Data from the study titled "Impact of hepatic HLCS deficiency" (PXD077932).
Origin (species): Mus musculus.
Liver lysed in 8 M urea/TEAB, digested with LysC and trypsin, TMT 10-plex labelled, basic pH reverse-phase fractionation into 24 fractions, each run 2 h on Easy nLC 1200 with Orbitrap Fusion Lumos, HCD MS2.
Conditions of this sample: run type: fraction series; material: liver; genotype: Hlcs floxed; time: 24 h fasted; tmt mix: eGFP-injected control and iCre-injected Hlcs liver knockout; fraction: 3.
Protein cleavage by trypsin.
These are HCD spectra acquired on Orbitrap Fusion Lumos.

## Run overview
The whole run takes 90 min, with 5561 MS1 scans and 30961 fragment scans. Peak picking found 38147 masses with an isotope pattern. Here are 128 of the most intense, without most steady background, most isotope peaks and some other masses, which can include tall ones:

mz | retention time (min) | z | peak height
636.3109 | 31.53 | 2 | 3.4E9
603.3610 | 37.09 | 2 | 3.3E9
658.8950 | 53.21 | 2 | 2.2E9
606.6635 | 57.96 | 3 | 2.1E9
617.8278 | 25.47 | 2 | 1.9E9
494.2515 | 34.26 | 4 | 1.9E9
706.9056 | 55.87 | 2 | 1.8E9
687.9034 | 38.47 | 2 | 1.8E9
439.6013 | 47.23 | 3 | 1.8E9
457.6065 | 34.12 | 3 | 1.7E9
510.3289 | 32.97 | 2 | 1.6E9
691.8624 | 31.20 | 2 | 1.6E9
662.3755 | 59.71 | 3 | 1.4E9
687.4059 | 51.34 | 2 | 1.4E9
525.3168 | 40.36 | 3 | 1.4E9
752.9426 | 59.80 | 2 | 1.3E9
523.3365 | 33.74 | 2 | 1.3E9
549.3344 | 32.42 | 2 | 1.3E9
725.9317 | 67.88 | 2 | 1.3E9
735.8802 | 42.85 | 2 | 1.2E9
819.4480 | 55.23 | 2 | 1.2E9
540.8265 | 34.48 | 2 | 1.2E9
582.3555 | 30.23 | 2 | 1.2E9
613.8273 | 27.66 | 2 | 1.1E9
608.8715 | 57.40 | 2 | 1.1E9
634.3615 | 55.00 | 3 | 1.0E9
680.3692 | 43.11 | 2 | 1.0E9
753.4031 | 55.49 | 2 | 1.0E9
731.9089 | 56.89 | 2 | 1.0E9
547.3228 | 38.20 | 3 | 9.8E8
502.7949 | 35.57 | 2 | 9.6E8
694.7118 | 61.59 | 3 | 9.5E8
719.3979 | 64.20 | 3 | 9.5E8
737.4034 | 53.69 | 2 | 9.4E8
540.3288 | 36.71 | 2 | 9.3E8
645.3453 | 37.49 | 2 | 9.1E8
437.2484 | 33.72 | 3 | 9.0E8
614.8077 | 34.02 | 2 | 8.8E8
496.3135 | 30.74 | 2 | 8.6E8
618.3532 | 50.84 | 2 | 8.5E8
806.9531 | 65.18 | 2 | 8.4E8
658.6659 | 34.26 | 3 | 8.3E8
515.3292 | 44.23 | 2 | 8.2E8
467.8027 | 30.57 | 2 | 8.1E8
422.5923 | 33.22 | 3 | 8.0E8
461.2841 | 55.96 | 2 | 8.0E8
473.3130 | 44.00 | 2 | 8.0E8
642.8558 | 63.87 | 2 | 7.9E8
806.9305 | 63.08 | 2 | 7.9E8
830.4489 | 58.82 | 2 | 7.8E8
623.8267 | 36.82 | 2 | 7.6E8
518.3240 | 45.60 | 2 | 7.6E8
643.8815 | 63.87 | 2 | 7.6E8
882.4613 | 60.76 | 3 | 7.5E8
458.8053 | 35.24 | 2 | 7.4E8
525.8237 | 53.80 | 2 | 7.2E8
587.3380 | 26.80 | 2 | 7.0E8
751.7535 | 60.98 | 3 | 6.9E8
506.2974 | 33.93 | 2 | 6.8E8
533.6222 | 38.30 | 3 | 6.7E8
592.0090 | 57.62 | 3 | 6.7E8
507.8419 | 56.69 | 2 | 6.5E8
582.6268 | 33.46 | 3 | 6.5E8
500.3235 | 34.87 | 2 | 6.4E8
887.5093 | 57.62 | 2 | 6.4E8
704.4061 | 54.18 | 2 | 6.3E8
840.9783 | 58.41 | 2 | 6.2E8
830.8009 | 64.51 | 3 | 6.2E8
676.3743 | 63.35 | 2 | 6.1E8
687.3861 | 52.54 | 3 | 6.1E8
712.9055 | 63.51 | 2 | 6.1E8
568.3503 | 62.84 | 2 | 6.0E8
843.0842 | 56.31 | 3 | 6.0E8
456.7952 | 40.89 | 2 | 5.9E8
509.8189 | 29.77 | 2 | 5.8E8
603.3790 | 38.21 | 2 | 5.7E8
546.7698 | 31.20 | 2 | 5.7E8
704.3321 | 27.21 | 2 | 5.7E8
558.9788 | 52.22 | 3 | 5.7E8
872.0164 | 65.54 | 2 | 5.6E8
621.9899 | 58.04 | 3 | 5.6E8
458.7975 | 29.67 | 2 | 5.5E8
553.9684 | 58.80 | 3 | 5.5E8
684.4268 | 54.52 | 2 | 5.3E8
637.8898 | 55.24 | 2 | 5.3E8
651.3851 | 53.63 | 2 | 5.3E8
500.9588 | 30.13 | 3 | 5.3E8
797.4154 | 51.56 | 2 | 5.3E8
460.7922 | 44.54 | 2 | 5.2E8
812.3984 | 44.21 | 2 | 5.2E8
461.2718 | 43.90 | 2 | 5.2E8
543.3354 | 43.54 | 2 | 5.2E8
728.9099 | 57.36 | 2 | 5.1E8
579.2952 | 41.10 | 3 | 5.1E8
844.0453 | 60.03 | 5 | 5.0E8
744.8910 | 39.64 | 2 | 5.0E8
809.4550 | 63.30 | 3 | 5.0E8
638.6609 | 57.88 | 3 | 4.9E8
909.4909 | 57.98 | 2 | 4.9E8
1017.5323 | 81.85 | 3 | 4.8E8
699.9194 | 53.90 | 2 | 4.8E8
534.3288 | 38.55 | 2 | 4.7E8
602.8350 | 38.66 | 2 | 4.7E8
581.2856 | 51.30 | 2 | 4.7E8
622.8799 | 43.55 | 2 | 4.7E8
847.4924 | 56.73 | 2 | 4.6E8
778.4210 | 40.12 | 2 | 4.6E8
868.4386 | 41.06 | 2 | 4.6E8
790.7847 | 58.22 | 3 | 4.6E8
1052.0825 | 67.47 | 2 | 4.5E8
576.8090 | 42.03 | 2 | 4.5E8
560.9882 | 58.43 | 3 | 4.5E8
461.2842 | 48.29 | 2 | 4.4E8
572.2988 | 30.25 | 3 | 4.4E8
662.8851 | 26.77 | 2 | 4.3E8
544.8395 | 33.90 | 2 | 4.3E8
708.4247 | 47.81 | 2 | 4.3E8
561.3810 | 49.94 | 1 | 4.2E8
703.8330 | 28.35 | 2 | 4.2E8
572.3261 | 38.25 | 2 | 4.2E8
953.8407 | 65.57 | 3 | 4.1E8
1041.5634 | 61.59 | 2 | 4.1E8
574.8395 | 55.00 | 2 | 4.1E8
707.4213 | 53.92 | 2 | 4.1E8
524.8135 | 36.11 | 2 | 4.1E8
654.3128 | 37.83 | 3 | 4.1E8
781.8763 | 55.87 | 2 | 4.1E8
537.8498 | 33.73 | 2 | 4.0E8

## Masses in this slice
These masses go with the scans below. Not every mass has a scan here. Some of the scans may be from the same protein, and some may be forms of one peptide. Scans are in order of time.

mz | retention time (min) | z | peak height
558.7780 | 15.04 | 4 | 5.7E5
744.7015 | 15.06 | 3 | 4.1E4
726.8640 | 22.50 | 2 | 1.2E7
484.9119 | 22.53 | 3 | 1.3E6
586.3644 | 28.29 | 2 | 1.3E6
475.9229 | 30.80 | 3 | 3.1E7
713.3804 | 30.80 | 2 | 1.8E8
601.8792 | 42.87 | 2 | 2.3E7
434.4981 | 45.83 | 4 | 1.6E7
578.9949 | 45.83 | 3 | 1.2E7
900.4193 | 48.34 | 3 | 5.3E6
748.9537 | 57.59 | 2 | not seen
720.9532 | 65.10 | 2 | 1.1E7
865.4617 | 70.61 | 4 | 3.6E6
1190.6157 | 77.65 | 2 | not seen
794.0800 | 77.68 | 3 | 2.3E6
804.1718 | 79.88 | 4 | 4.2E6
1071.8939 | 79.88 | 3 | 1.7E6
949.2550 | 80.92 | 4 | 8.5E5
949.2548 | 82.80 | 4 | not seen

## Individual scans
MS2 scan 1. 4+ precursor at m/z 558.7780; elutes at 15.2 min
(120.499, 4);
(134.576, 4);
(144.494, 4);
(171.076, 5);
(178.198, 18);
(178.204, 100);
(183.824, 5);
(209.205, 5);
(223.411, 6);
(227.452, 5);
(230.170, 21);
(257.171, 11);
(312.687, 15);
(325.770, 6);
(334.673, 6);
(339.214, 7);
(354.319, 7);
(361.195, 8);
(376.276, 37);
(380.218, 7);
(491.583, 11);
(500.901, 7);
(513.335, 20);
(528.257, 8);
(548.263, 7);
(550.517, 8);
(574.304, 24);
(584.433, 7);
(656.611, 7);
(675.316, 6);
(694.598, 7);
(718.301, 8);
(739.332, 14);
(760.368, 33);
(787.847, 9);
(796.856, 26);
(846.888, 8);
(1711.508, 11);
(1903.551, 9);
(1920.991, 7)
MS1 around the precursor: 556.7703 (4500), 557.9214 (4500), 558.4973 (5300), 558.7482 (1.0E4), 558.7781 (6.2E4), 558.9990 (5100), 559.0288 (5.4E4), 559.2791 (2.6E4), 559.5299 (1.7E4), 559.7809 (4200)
Candidate: [+229.1629]-TQDADERDSTENQHK[+229.1629]
Estimated probability: 90%
Other candidates: none close
From: Ubiquitin carboxyl-terminal hydrolase 8 (Usp8, Q80U87)
Marked peaks:
mz,ion
230.170,intact tag
257.171,y2++
312.687,y3-NH3++
376.276,y1
491.583,y10+++
513.335,y2
574.304,b3
739.332,b11++
760.368,b5
787.847,b12-NH3++

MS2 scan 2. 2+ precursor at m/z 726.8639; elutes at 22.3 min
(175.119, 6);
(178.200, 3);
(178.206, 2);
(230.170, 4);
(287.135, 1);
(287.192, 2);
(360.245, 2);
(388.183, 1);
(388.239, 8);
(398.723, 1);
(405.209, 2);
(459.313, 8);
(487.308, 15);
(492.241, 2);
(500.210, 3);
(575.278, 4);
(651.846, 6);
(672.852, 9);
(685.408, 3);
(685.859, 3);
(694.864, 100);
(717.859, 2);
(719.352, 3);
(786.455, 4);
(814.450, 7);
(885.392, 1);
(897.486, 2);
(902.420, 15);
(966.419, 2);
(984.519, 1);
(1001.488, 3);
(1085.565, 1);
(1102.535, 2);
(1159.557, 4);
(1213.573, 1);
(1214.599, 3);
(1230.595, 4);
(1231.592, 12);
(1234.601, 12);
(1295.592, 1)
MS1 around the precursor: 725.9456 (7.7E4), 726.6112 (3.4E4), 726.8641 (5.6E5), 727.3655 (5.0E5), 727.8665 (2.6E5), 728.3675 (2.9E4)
Candidate: [+229.1629]-GTVPTEM[+15.9949]STER
Estimated probability: 99%
Other candidates: none close
From: Apolipoprotein B-100 (Apob, E9Q414)
Marked peaks:
mz,ion
175.119,y1
230.170,intact tag
287.135,y2-NH3
287.192,b1
360.245,a2
388.183,y3-NH3
388.239,b2
405.209,y3
459.313,a3
487.308,b3
492.241,y4
575.278,y5-CH4SO
685.408,b5
694.864,prec-CH4SO++
717.859,prec-H2O++
786.455,a6
814.450,b6
897.486,b7-CH4SO
902.420,y8-CH4SO
966.419,y8
984.519,b8-CH4SO
1001.488,y9-CH4SO
1085.565,b9-CH4SO
1102.535,y10-CH4SO

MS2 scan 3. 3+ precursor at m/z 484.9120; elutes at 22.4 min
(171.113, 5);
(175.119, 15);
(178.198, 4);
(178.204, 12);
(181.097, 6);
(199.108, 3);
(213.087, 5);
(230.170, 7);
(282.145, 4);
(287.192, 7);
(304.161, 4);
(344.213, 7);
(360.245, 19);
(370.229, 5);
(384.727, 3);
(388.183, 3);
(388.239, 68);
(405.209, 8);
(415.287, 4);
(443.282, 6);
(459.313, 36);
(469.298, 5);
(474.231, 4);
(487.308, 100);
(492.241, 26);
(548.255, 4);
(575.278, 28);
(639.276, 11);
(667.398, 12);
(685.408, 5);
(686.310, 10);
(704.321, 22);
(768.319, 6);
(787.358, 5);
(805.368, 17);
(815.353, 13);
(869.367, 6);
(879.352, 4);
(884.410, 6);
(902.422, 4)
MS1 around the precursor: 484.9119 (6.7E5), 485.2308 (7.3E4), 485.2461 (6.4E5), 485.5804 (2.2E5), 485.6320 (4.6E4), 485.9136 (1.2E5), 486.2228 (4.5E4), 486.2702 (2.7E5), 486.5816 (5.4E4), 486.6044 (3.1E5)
The same neutral mass as scan 2, at another charge and at about the same time. Shared peaks include scan 2's b1, b2, b3, b5, y1, y3 and y4.
Candidate: [+229.1629]-GTVPTEM[+15.9949]STER
Estimated probability: 99%
Other candidates: none close
From: Apolipoprotein B-100 (Apob, E9Q414)
Marked peaks:
mz,ion
171.113,internal PT-CO
175.119,y1
181.097,internal PT-H2O
199.108,internal PT
230.170,intact tag
287.192,b1
304.161,y2
360.245,a2
370.229,b2-H2O
388.183,y3-NH3
388.239,b2
405.209,y3
459.313,a3
469.298,b3-H2O
474.231,y4-H2O
487.308,b3
492.241,y4
575.278,y5-CH4SO
639.276,y5
667.398,b5-H2O
685.408,b5
704.321,y6-CH4SO
768.319,y6
805.368,y7-CH4SO
869.367,y7
902.422,y8-CH4SO

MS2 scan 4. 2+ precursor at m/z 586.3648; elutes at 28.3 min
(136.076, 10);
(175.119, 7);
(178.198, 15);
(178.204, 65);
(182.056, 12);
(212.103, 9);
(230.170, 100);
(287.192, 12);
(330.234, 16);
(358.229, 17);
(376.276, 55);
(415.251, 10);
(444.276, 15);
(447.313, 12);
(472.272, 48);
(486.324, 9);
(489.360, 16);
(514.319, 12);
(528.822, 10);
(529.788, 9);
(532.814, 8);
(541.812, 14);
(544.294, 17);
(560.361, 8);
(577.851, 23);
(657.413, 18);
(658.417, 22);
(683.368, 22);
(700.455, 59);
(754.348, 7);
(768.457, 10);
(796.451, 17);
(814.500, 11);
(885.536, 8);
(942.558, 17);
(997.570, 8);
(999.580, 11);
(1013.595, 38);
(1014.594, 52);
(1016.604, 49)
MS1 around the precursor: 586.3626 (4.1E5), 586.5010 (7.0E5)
Candidate: [+229.1629]-GANPNLK[+229.1629]
Estimated probability: 99%
Other candidates: none close
From: Cyclin-dependent kinase 4 inhibitor C (Cdkn2c, Q60772)
Marked peaks:
mz,ion
230.170,intact tag
287.192,b1
330.234,a2
358.229,b2
376.276,y1
444.276,a3
472.272,b3
489.360,y2
577.851,prec-NH3++
683.368,b5
700.455,y4
768.457,a6
796.451,b6
814.500,y5
885.536,y6

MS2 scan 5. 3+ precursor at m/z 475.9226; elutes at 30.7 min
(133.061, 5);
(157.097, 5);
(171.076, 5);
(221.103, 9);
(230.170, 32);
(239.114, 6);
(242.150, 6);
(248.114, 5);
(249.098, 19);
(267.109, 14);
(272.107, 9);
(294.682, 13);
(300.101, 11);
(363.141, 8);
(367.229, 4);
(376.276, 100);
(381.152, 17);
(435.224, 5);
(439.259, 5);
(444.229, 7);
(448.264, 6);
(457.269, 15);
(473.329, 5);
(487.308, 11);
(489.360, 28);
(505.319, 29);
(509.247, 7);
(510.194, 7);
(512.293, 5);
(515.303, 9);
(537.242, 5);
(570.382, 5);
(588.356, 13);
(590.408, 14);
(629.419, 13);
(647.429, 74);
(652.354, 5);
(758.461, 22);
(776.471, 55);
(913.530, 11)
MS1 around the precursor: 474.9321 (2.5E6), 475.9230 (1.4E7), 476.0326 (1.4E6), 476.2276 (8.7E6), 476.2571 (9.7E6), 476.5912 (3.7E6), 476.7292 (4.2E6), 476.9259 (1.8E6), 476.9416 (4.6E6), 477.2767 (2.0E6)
Candidate: [+42.0106]-AGVDQHEGTIK[+229.1629]
Estimated probability: 99%
Other candidates: none close
From: Putative protein-lysine deacylase ABHD14B (Abhd14b, E9QN99)
Marked peaks:
mz,ion
157.097,internal GV
171.076,b2
230.170,intact tag
239.114,internal HE-CO
242.150,a3
249.098,internal HE-H2O
267.109,internal HE
376.276,y1
381.152,internal DQH
448.264,y6-H2O++
457.269,y6++
489.360,y2
510.194,internal DQHE
512.293,y7-H2O++
590.408,y3
629.419,y4-H2O
647.429,y4
758.461,y5-H2O
776.471,y5
913.530,y6

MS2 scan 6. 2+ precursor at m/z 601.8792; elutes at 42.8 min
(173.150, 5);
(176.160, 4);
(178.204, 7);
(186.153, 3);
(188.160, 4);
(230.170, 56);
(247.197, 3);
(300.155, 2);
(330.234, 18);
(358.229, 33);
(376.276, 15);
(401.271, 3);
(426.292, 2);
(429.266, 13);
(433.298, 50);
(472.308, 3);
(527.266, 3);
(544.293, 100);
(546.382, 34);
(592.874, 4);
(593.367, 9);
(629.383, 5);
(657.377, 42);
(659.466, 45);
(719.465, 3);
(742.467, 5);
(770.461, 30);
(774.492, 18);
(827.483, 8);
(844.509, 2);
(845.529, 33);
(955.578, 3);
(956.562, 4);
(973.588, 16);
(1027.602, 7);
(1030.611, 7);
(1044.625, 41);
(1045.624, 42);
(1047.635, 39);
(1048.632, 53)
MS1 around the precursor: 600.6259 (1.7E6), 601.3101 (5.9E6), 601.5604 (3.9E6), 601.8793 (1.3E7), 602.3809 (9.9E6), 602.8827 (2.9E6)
Candidate: [+229.1629]-QADIIGK[+229.1629]
Estimated probability: 85%
Other candidates: none close
Marked peaks:
mz,ion
230.170,intact tag
300.155,internal ADI
330.234,y4++
358.229,b1
376.276,y1
401.271,a2
429.266,b2
433.298,y2
527.266,b3-NH3
544.293,b3
546.382,y3
592.874,prec-H2O++
593.367,prec-NH3++
629.383,a4
657.377,b4
659.466,y4
742.467,a5
770.461,b5
774.492,y5
827.483,b6
845.529,y6

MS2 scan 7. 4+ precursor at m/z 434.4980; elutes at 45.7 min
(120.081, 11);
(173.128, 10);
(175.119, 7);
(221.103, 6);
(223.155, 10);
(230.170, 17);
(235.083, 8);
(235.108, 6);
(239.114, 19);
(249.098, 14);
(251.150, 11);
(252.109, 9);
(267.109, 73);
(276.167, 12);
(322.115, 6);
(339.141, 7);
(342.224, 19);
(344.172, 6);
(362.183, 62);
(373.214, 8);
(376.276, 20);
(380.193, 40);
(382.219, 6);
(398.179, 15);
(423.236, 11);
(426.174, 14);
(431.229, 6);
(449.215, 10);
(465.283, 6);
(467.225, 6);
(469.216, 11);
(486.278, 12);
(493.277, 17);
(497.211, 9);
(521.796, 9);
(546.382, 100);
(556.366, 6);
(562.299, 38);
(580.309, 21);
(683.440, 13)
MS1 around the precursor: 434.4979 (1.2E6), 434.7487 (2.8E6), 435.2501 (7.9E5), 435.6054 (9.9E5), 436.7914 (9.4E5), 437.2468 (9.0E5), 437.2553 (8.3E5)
Candidate: HELLSLASSNHLGK[+229.1629]
Estimated probability: 99%
Other candidates: none close
From: Eukaryotic translation initiation factor 3 subunit H (Eif3h, Q91WK2)
Marked peaks:
mz,ion
223.155,internal HL-CO
230.170,intact tag
239.114,a2
249.098,b2-H2O
251.150,internal HL
252.109,internal NH
267.109,b2
339.141,internal SNH
342.224,y4++
362.183,b3-H2O
376.276,y1
380.193,b3
426.174,internal SSNH
465.283,a4
486.278,y7++
493.277,b4
521.796,y8++
546.382,y3
562.299,b5-H2O
580.309,b5
683.440,y4

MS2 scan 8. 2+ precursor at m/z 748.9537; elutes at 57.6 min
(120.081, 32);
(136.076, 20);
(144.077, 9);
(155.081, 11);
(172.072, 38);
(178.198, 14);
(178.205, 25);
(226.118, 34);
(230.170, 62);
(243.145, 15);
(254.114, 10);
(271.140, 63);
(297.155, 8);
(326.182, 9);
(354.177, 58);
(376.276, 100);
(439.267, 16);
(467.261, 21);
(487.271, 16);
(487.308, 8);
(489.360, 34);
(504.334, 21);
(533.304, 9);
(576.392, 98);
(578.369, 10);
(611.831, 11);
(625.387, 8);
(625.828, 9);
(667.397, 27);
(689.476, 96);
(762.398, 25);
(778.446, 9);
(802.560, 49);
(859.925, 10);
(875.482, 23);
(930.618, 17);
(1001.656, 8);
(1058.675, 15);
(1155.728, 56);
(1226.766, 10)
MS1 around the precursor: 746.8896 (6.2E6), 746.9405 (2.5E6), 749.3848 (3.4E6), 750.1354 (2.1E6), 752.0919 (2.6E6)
Candidate: NGVAPGAQILSIK[+229.1629]
Estimated probability: 99%
Other candidates: none close
From: Tripeptidyl-peptidase 2 (Tpp2, Q64514)
Marked peaks:
mz,ion
144.077,a2
155.081,internal PG
172.072,b2
226.118,internal APG
230.170,intact tag
243.145,a3
254.114,b3-NH3
271.140,b3
297.155,internal APGA
354.177,internal PGAQ
376.276,y1
467.261,internal PGAQI
489.360,y2
576.392,y3
578.369,y9++
689.476,y4
802.560,y5
930.618,y6
1001.656,y7
1058.675,y8
1155.728,y9
1226.766,y10

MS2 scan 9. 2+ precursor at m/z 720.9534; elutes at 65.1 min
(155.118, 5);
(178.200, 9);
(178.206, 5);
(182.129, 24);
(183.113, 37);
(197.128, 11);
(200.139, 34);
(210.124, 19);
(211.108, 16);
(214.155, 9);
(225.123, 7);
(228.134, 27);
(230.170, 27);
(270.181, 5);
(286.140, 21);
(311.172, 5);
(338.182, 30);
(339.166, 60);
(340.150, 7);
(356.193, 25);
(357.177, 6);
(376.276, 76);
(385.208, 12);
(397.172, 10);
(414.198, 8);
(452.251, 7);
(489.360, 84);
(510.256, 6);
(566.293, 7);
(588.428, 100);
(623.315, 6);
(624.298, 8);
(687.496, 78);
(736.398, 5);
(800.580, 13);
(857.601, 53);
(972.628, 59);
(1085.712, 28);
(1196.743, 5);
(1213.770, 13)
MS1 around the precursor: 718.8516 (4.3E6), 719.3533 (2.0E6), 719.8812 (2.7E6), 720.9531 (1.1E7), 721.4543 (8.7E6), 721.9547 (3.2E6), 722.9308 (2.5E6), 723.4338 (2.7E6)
Candidate: QVQIDGLVVLK[+229.1629]
Estimated probability: 99%
Other candidates: none close
From: Eukaryotic translation initiation factor 3 subunit H (Eif3h, Q91WK2)
Marked peaks:
mz,ion
200.139,a2
210.124,b2-H2O
211.108,b2-NH3
228.134,b2
230.170,intact tag
270.181,internal GLV
286.140,internal IDG
338.182,b3-H2O
339.166,b3-NH3
356.193,b3
357.177,internal QID
376.276,y1
385.208,internal DGLV
414.198,internal QIDG
452.251,b4-NH3
489.360,y2
566.293,b5-H2O
588.428,y3
623.315,b6-H2O
624.298,b6-NH3
687.496,y4
736.398,b7-H2O
800.580,y5
857.601,y6
972.628,y7
1085.712,y8
1196.743,y9-NH3
1213.770,y9

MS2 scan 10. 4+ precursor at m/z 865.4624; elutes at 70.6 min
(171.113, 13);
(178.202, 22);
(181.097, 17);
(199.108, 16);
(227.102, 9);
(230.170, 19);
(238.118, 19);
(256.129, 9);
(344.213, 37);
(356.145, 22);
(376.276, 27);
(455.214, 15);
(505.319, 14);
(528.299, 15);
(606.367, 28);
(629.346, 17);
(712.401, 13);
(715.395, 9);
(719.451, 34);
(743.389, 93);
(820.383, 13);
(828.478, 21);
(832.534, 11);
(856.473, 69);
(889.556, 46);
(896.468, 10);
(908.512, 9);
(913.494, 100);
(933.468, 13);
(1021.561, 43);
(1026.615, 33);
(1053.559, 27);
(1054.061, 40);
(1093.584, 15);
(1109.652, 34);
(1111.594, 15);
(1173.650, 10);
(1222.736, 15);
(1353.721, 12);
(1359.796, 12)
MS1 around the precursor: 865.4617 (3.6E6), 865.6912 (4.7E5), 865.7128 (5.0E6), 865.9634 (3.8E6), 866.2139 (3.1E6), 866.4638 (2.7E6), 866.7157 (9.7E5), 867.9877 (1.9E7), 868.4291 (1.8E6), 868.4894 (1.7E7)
Candidate: [+229.1629]-NPSTNLGPTLEPEEVVEHLM[+15.9949]HGILTEK[+229.1629]
Estimated probability: 99%
Other candidates: none close
From: Estradiol 17-beta-dehydrogenase 11 (Hsd17b11, Q9EQ06)
Marked peaks:
mz,ion
171.113,internal LG
181.097,internal PT-H2O
199.108,internal PT
227.102,internal EP
230.170,intact tag
238.118,internal GPT-H2O
256.129,internal GPT
344.213,b1
356.145,internal EPE
376.276,y1
455.214,internal PEEV
505.319,y2
528.299,b3
606.367,y3
629.346,b4
712.401,y10++
715.395,a5
719.451,y4
743.389,b5
828.478,a6
832.534,y5
856.473,b6
889.556,y6
896.468,b7-NH3
913.494,b7
1021.561,y16-CH4SO++
1026.615,y7
1053.559,y16++
1054.061,y16++ M+1
1093.584,b9-H2O
1109.652,y8-CH4SO
1111.594,b9
1173.650,y8
1222.736,y9-CH4SO
1353.721,b11
1359.796,y10-CH4SO

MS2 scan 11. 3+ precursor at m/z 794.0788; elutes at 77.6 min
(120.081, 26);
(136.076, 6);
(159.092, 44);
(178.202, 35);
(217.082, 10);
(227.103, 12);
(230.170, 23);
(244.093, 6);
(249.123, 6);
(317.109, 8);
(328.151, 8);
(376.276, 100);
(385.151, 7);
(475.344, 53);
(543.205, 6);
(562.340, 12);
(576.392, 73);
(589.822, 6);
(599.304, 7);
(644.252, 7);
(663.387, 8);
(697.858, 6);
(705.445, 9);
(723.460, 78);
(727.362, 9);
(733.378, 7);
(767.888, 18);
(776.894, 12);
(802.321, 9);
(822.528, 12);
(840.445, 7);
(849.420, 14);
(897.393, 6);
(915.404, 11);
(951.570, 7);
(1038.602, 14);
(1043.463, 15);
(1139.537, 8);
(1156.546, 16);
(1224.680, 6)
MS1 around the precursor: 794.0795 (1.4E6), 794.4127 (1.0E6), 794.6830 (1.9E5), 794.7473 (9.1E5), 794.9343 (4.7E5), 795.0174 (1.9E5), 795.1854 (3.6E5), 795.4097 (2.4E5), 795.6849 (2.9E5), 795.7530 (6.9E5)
Candidate: GGSDPETTGIQIWSEVFTVK[+229.1629]
Estimated probability: 99%
Other candidates: none close
From: Atlastin-3 (Atl3, Q91YH5)
Marked peaks:
mz,ion
120.081,immonium F
159.092,immonium W
217.082,internal SE
227.103,internal PE
230.170,intact tag
249.123,internal FT
317.109,b4
328.151,internal PET
376.276,y1
475.344,y2
543.205,b6
576.392,y3
599.304,internal PETTGI
644.252,b7
705.445,y4-H2O
723.460,y4
802.321,b9
822.528,y5
897.393,b10-H2O
915.404,b10
951.570,y6
1038.602,y7
1043.463,b11
1156.546,b12
1224.680,y8

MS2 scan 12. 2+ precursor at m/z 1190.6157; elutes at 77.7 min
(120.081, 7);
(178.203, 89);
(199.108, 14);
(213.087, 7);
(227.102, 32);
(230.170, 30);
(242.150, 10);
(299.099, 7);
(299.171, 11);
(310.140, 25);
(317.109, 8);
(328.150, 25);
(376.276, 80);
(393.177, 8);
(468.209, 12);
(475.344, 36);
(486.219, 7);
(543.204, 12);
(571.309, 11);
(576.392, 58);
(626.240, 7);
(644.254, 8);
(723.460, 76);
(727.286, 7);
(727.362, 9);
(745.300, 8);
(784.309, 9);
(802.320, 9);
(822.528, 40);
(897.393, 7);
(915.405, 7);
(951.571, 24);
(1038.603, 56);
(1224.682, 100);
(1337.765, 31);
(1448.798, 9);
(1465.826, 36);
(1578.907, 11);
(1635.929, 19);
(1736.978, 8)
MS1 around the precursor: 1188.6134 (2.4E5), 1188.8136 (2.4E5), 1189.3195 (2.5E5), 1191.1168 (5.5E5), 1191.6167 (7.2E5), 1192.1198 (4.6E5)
Same neutral mass as scan 11, at another charge and at about the same time. The peaks in common include scan 11's y1, y2, y3, y4, y5, y6, y7 and y8.
Candidate: GGSDPETTGIQIWSEVFTVK[+229.1629]
Estimated probability: 99%
Other candidates: none close
From: Atlastin-3 (Atl3, Q91YH5)
Marked peaks:
mz,ion
120.081,immonium F
199.108,internal PE-CO
213.087,internal DP
227.102,internal PE
230.170,intact tag
242.150,internal IQ
299.099,b4-H2O
299.171,internal GIQ
310.140,internal PET-H2O
317.109,b4
328.150,internal PET
376.276,y1
475.344,y2
486.219,internal PETTG
543.204,b6
576.392,y3
626.240,b7-H2O
644.254,b7
723.460,y4
727.286,b8-H2O
745.300,b8
784.309,b9-H2O
802.320,b9
822.528,y5
897.393,b10-H2O
915.405,b10
951.571,y6
1038.603,y7
1224.682,y8
1337.765,y9
1448.798,y10-NH3
1465.826,y10
1578.907,y11
1635.929,y12
1736.978,y13

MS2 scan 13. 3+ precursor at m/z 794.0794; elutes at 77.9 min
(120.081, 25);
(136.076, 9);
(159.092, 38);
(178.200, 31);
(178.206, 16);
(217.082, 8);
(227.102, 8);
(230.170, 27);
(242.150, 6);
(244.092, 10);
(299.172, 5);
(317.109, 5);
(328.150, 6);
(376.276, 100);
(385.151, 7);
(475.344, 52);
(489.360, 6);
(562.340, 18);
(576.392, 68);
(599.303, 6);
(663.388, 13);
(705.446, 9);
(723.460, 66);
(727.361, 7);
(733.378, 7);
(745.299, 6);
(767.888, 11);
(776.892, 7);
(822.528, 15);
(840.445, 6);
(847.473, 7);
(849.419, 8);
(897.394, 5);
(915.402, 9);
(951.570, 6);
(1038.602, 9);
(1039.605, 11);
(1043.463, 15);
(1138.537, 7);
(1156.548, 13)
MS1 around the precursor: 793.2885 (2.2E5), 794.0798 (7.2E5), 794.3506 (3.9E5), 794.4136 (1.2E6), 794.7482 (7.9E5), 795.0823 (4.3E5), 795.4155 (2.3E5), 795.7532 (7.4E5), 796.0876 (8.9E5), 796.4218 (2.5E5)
The same neutral mass as scan 12, in a different charge state and at about the same time. Shared peaks include that scan's b10, y1, y2, y3, y4, y5, y6 and y7.
Candidate: GGSDPETTGIQIWSEVFTVK[+229.1629]
Estimated probability: 99%
Other candidates: none close
From: Atlastin-3 (Atl3, Q91YH5)
Marked peaks:
mz,ion
120.081,immonium F
159.092,immonium W
217.082,internal SE
227.102,internal PE
230.170,intact tag
242.150,internal IQ
299.172,internal GIQ
317.109,b4
328.150,internal PET
376.276,y1
475.344,y2
576.392,y3
599.303,internal PETTGI
705.446,y4-H2O
723.460,y4
745.299,b8
822.528,y5
897.394,b10-H2O
915.402,b10
951.570,y6
1038.602,y7
1039.605,y7 M+1
1043.463,b11
1138.537,b12-H2O
1156.548,b12

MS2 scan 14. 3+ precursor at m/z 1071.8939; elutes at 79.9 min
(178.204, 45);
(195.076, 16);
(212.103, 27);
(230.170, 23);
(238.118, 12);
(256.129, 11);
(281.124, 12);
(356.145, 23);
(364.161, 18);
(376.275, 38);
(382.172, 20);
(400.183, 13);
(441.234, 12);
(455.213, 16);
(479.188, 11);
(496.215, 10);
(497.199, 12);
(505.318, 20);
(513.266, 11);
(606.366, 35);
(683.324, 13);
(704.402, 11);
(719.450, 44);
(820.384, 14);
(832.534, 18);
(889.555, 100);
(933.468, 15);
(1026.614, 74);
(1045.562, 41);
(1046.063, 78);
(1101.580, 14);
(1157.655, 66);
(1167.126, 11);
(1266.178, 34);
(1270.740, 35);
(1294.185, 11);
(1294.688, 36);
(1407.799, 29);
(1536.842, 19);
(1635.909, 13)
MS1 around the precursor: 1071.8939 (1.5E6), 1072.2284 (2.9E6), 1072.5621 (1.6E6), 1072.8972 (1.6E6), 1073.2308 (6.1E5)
Against scan 10, this peptide measures about 245.16 Da lighter. The peaks in common include scan 10's y1, y2, y3, y4, y5, y6 and y7.
Candidate: NPSTNLGPTLEPEEVVEHLMHGILTEK[+229.1629]
Estimated probability: 99%
Other candidates: none close
From: Estradiol 17-beta-dehydrogenase 11 (Hsd17b11, Q9EQ06)
Marked peaks:
mz,ion
195.076,b2-NH3
212.103,b2
230.170,intact tag
238.118,internal GPT-H2O
256.129,internal GPT
281.124,b3-H2O
356.145,internal EPE
376.275,y1
382.172,b4-H2O
400.183,b4
441.234,internal PTLE
455.213,internal PEEV
496.215,b5-H2O
497.199,b5-NH3
505.318,y2
513.266,internal PSTNL
606.366,y3
683.324,internal PEEVVE
704.402,y10++
719.450,y4
832.534,y5
889.555,y6
1026.614,y7
1045.562,y16++
1046.063,y16++ M+1
1157.655,y8
1270.740,y9
1294.185,y21++
1407.799,y10
1536.842,y11
1635.909,y12

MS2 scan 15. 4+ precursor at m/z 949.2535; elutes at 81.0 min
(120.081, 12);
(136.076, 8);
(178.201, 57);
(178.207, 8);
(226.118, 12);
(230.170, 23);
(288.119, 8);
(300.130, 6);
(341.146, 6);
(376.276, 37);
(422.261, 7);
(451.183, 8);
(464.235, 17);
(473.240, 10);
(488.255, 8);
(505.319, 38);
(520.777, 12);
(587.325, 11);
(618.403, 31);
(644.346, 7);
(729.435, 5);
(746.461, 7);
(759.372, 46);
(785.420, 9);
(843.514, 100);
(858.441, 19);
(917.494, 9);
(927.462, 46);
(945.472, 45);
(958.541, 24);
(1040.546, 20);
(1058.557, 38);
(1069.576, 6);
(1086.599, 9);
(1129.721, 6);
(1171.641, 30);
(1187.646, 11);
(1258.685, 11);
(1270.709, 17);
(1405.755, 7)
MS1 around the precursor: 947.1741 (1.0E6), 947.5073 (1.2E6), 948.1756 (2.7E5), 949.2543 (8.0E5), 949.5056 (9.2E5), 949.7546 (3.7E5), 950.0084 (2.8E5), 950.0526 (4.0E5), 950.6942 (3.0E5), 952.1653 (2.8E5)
Candidate: [+229.1629]-EEVGDVSILVNNAGVVYTADLFATQDPQIEK[+229.1629] selected as M+1
Estimated probability: 95%
Other candidates: none close
From: Estradiol 17-beta-dehydrogenase 11 (Hsd17b11, Q9EQ06)
Marked peaks:
mz,ion
120.081,immonium F
136.076,immonium Y
226.118,internal PQ
230.170,intact tag
288.119,internal TAD
300.130,internal NNA
341.146,internal QDP
376.276,y1
422.261,y5++
451.183,internal YTAD
488.255,b2
505.319,y2
587.325,b3
618.403,y3
644.346,b4
729.435,y4-NH3
746.461,y4
759.372,b5
843.514,y5
858.441,b6
927.462,b7-H2O
945.472,b7
958.541,y6
1040.546,b8-H2O
1058.557,b8
1069.576,y7-NH3
1086.599,y7
1171.641,b9
1187.646,y8
1258.685,y9
1270.709,b10
1405.755,y10

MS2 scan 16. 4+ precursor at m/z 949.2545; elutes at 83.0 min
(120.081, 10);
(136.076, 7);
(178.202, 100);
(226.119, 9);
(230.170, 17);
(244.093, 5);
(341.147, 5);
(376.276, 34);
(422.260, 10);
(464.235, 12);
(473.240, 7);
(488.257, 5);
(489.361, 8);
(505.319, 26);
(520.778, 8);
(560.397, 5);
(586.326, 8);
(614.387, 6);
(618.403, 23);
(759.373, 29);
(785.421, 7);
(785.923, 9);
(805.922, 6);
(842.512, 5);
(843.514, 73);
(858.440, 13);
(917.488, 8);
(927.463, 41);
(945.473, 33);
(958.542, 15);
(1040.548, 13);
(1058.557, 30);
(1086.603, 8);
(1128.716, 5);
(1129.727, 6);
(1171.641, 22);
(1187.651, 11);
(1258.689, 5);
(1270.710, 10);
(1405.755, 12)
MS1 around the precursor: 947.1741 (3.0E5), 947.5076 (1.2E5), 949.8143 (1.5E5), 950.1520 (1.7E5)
Candidate: [+229.1629]-EEVGDVSILVNNAGVVYTADLFATQDPQIEK[+229.1629] selected as M+1
Estimated probability: 98%
Other candidates: none close
From: Estradiol 17-beta-dehydrogenase 11 (Hsd17b11, Q9EQ06)
Marked peaks:
mz,ion
120.081,immonium F
136.076,immonium Y
226.119,internal PQ
230.170,intact tag
244.093,internal QD
341.147,internal QDP
376.276,y1
422.260,y5++
488.257,b2
505.319,y2
618.403,y3
759.373,b5
843.514,y5
858.440,b6
927.463,b7-H2O
945.473,b7
958.542,y6
1040.548,b8-H2O
1058.557,b8
1086.603,y7
1171.641,b9
1187.651,y8
1258.689,y9
1270.710,b10
1405.755,y10

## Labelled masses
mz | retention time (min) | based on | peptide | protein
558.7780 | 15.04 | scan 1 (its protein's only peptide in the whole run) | [+229.1629]-TQDADERDSTENQHK[+229.1629] | Usp8 (rests on one peptide)
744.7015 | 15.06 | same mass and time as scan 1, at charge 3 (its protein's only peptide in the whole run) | [+229.1629]-TQDADERDSTENQHK[+229.1629] | Usp8 (rests on one peptide)
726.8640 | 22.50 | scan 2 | [+229.1629]-GTVPTEM[+15.9949]STER | Apob
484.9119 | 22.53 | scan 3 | [+229.1629]-GTVPTEM[+15.9949]STER | Apob
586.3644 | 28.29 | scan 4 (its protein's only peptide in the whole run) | [+229.1629]-GANPNLK[+229.1629] | Cdkn2c (rests on one peptide)
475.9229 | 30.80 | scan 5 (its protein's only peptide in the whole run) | [+42.0106]-AGVDQHEGTIK[+229.1629] | Abhd14b (rests on one peptide)
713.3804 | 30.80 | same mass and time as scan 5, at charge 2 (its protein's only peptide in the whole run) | [+42.0106]-AGVDQHEGTIK[+229.1629] | Abhd14b (rests on one peptide)
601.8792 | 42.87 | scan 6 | [+229.1629]-QADIIGK[+229.1629] | -
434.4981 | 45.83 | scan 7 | HELLSLASSNHLGK[+229.1629] | Eif3h
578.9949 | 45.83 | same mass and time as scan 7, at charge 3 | HELLSLASSNHLGK[+229.1629] | Eif3h
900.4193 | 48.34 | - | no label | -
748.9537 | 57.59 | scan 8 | NGVAPGAQILSIK[+229.1629] | Tpp2
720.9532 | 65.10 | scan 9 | QVQIDGLVVLK[+229.1629] | Eif3h
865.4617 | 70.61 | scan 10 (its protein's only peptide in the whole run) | [+229.1629]-NPSTNLGPTLEPEEVVEHLM[+15.9949]HGILTEK[+229.1629] | Hsd17b11 (rests on one peptide)
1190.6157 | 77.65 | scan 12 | GGSDPETTGIQIWSEVFTVK[+229.1629] | Atl3
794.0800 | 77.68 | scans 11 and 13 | GGSDPETTGIQIWSEVFTVK[+229.1629] | Atl3
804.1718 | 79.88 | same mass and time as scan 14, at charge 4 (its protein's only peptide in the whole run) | NPSTNLGPTLEPEEVVEHLMHGILTEK[+229.1629] | Hsd17b11 (rests on one peptide)
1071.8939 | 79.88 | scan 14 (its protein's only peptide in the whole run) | NPSTNLGPTLEPEEVVEHLMHGILTEK[+229.1629] | Hsd17b11 (rests on one peptide)
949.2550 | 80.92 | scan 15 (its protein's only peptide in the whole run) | [+229.1629]-EEVGDVSILVNNAGVVYTADLFATQDPQIEK[+229.1629] selected as M+1 | Hsd17b11 (rests on one peptide)
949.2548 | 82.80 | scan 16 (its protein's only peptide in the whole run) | [+229.1629]-EEVGDVSILVNNAGVVYTADLFATQDPQIEK[+229.1629] selected as M+1 | Hsd17b11 (rests on one peptide)

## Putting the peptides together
- Scans 7 and 9: 2 peptides of Eukaryotic translation initiation factor 3 subunit H (Eif3h, Q91WK2). These scans cover residues 38-48 and 228-241 of its 352 residues.
- Scans 10, 14, 15 and 16: 2 peptides of Estradiol 17-beta-dehydrogenase 11 (Hsd17b11, Q9EQ06). These scans cover residues 109-139 and 228-254 of its 298 residues.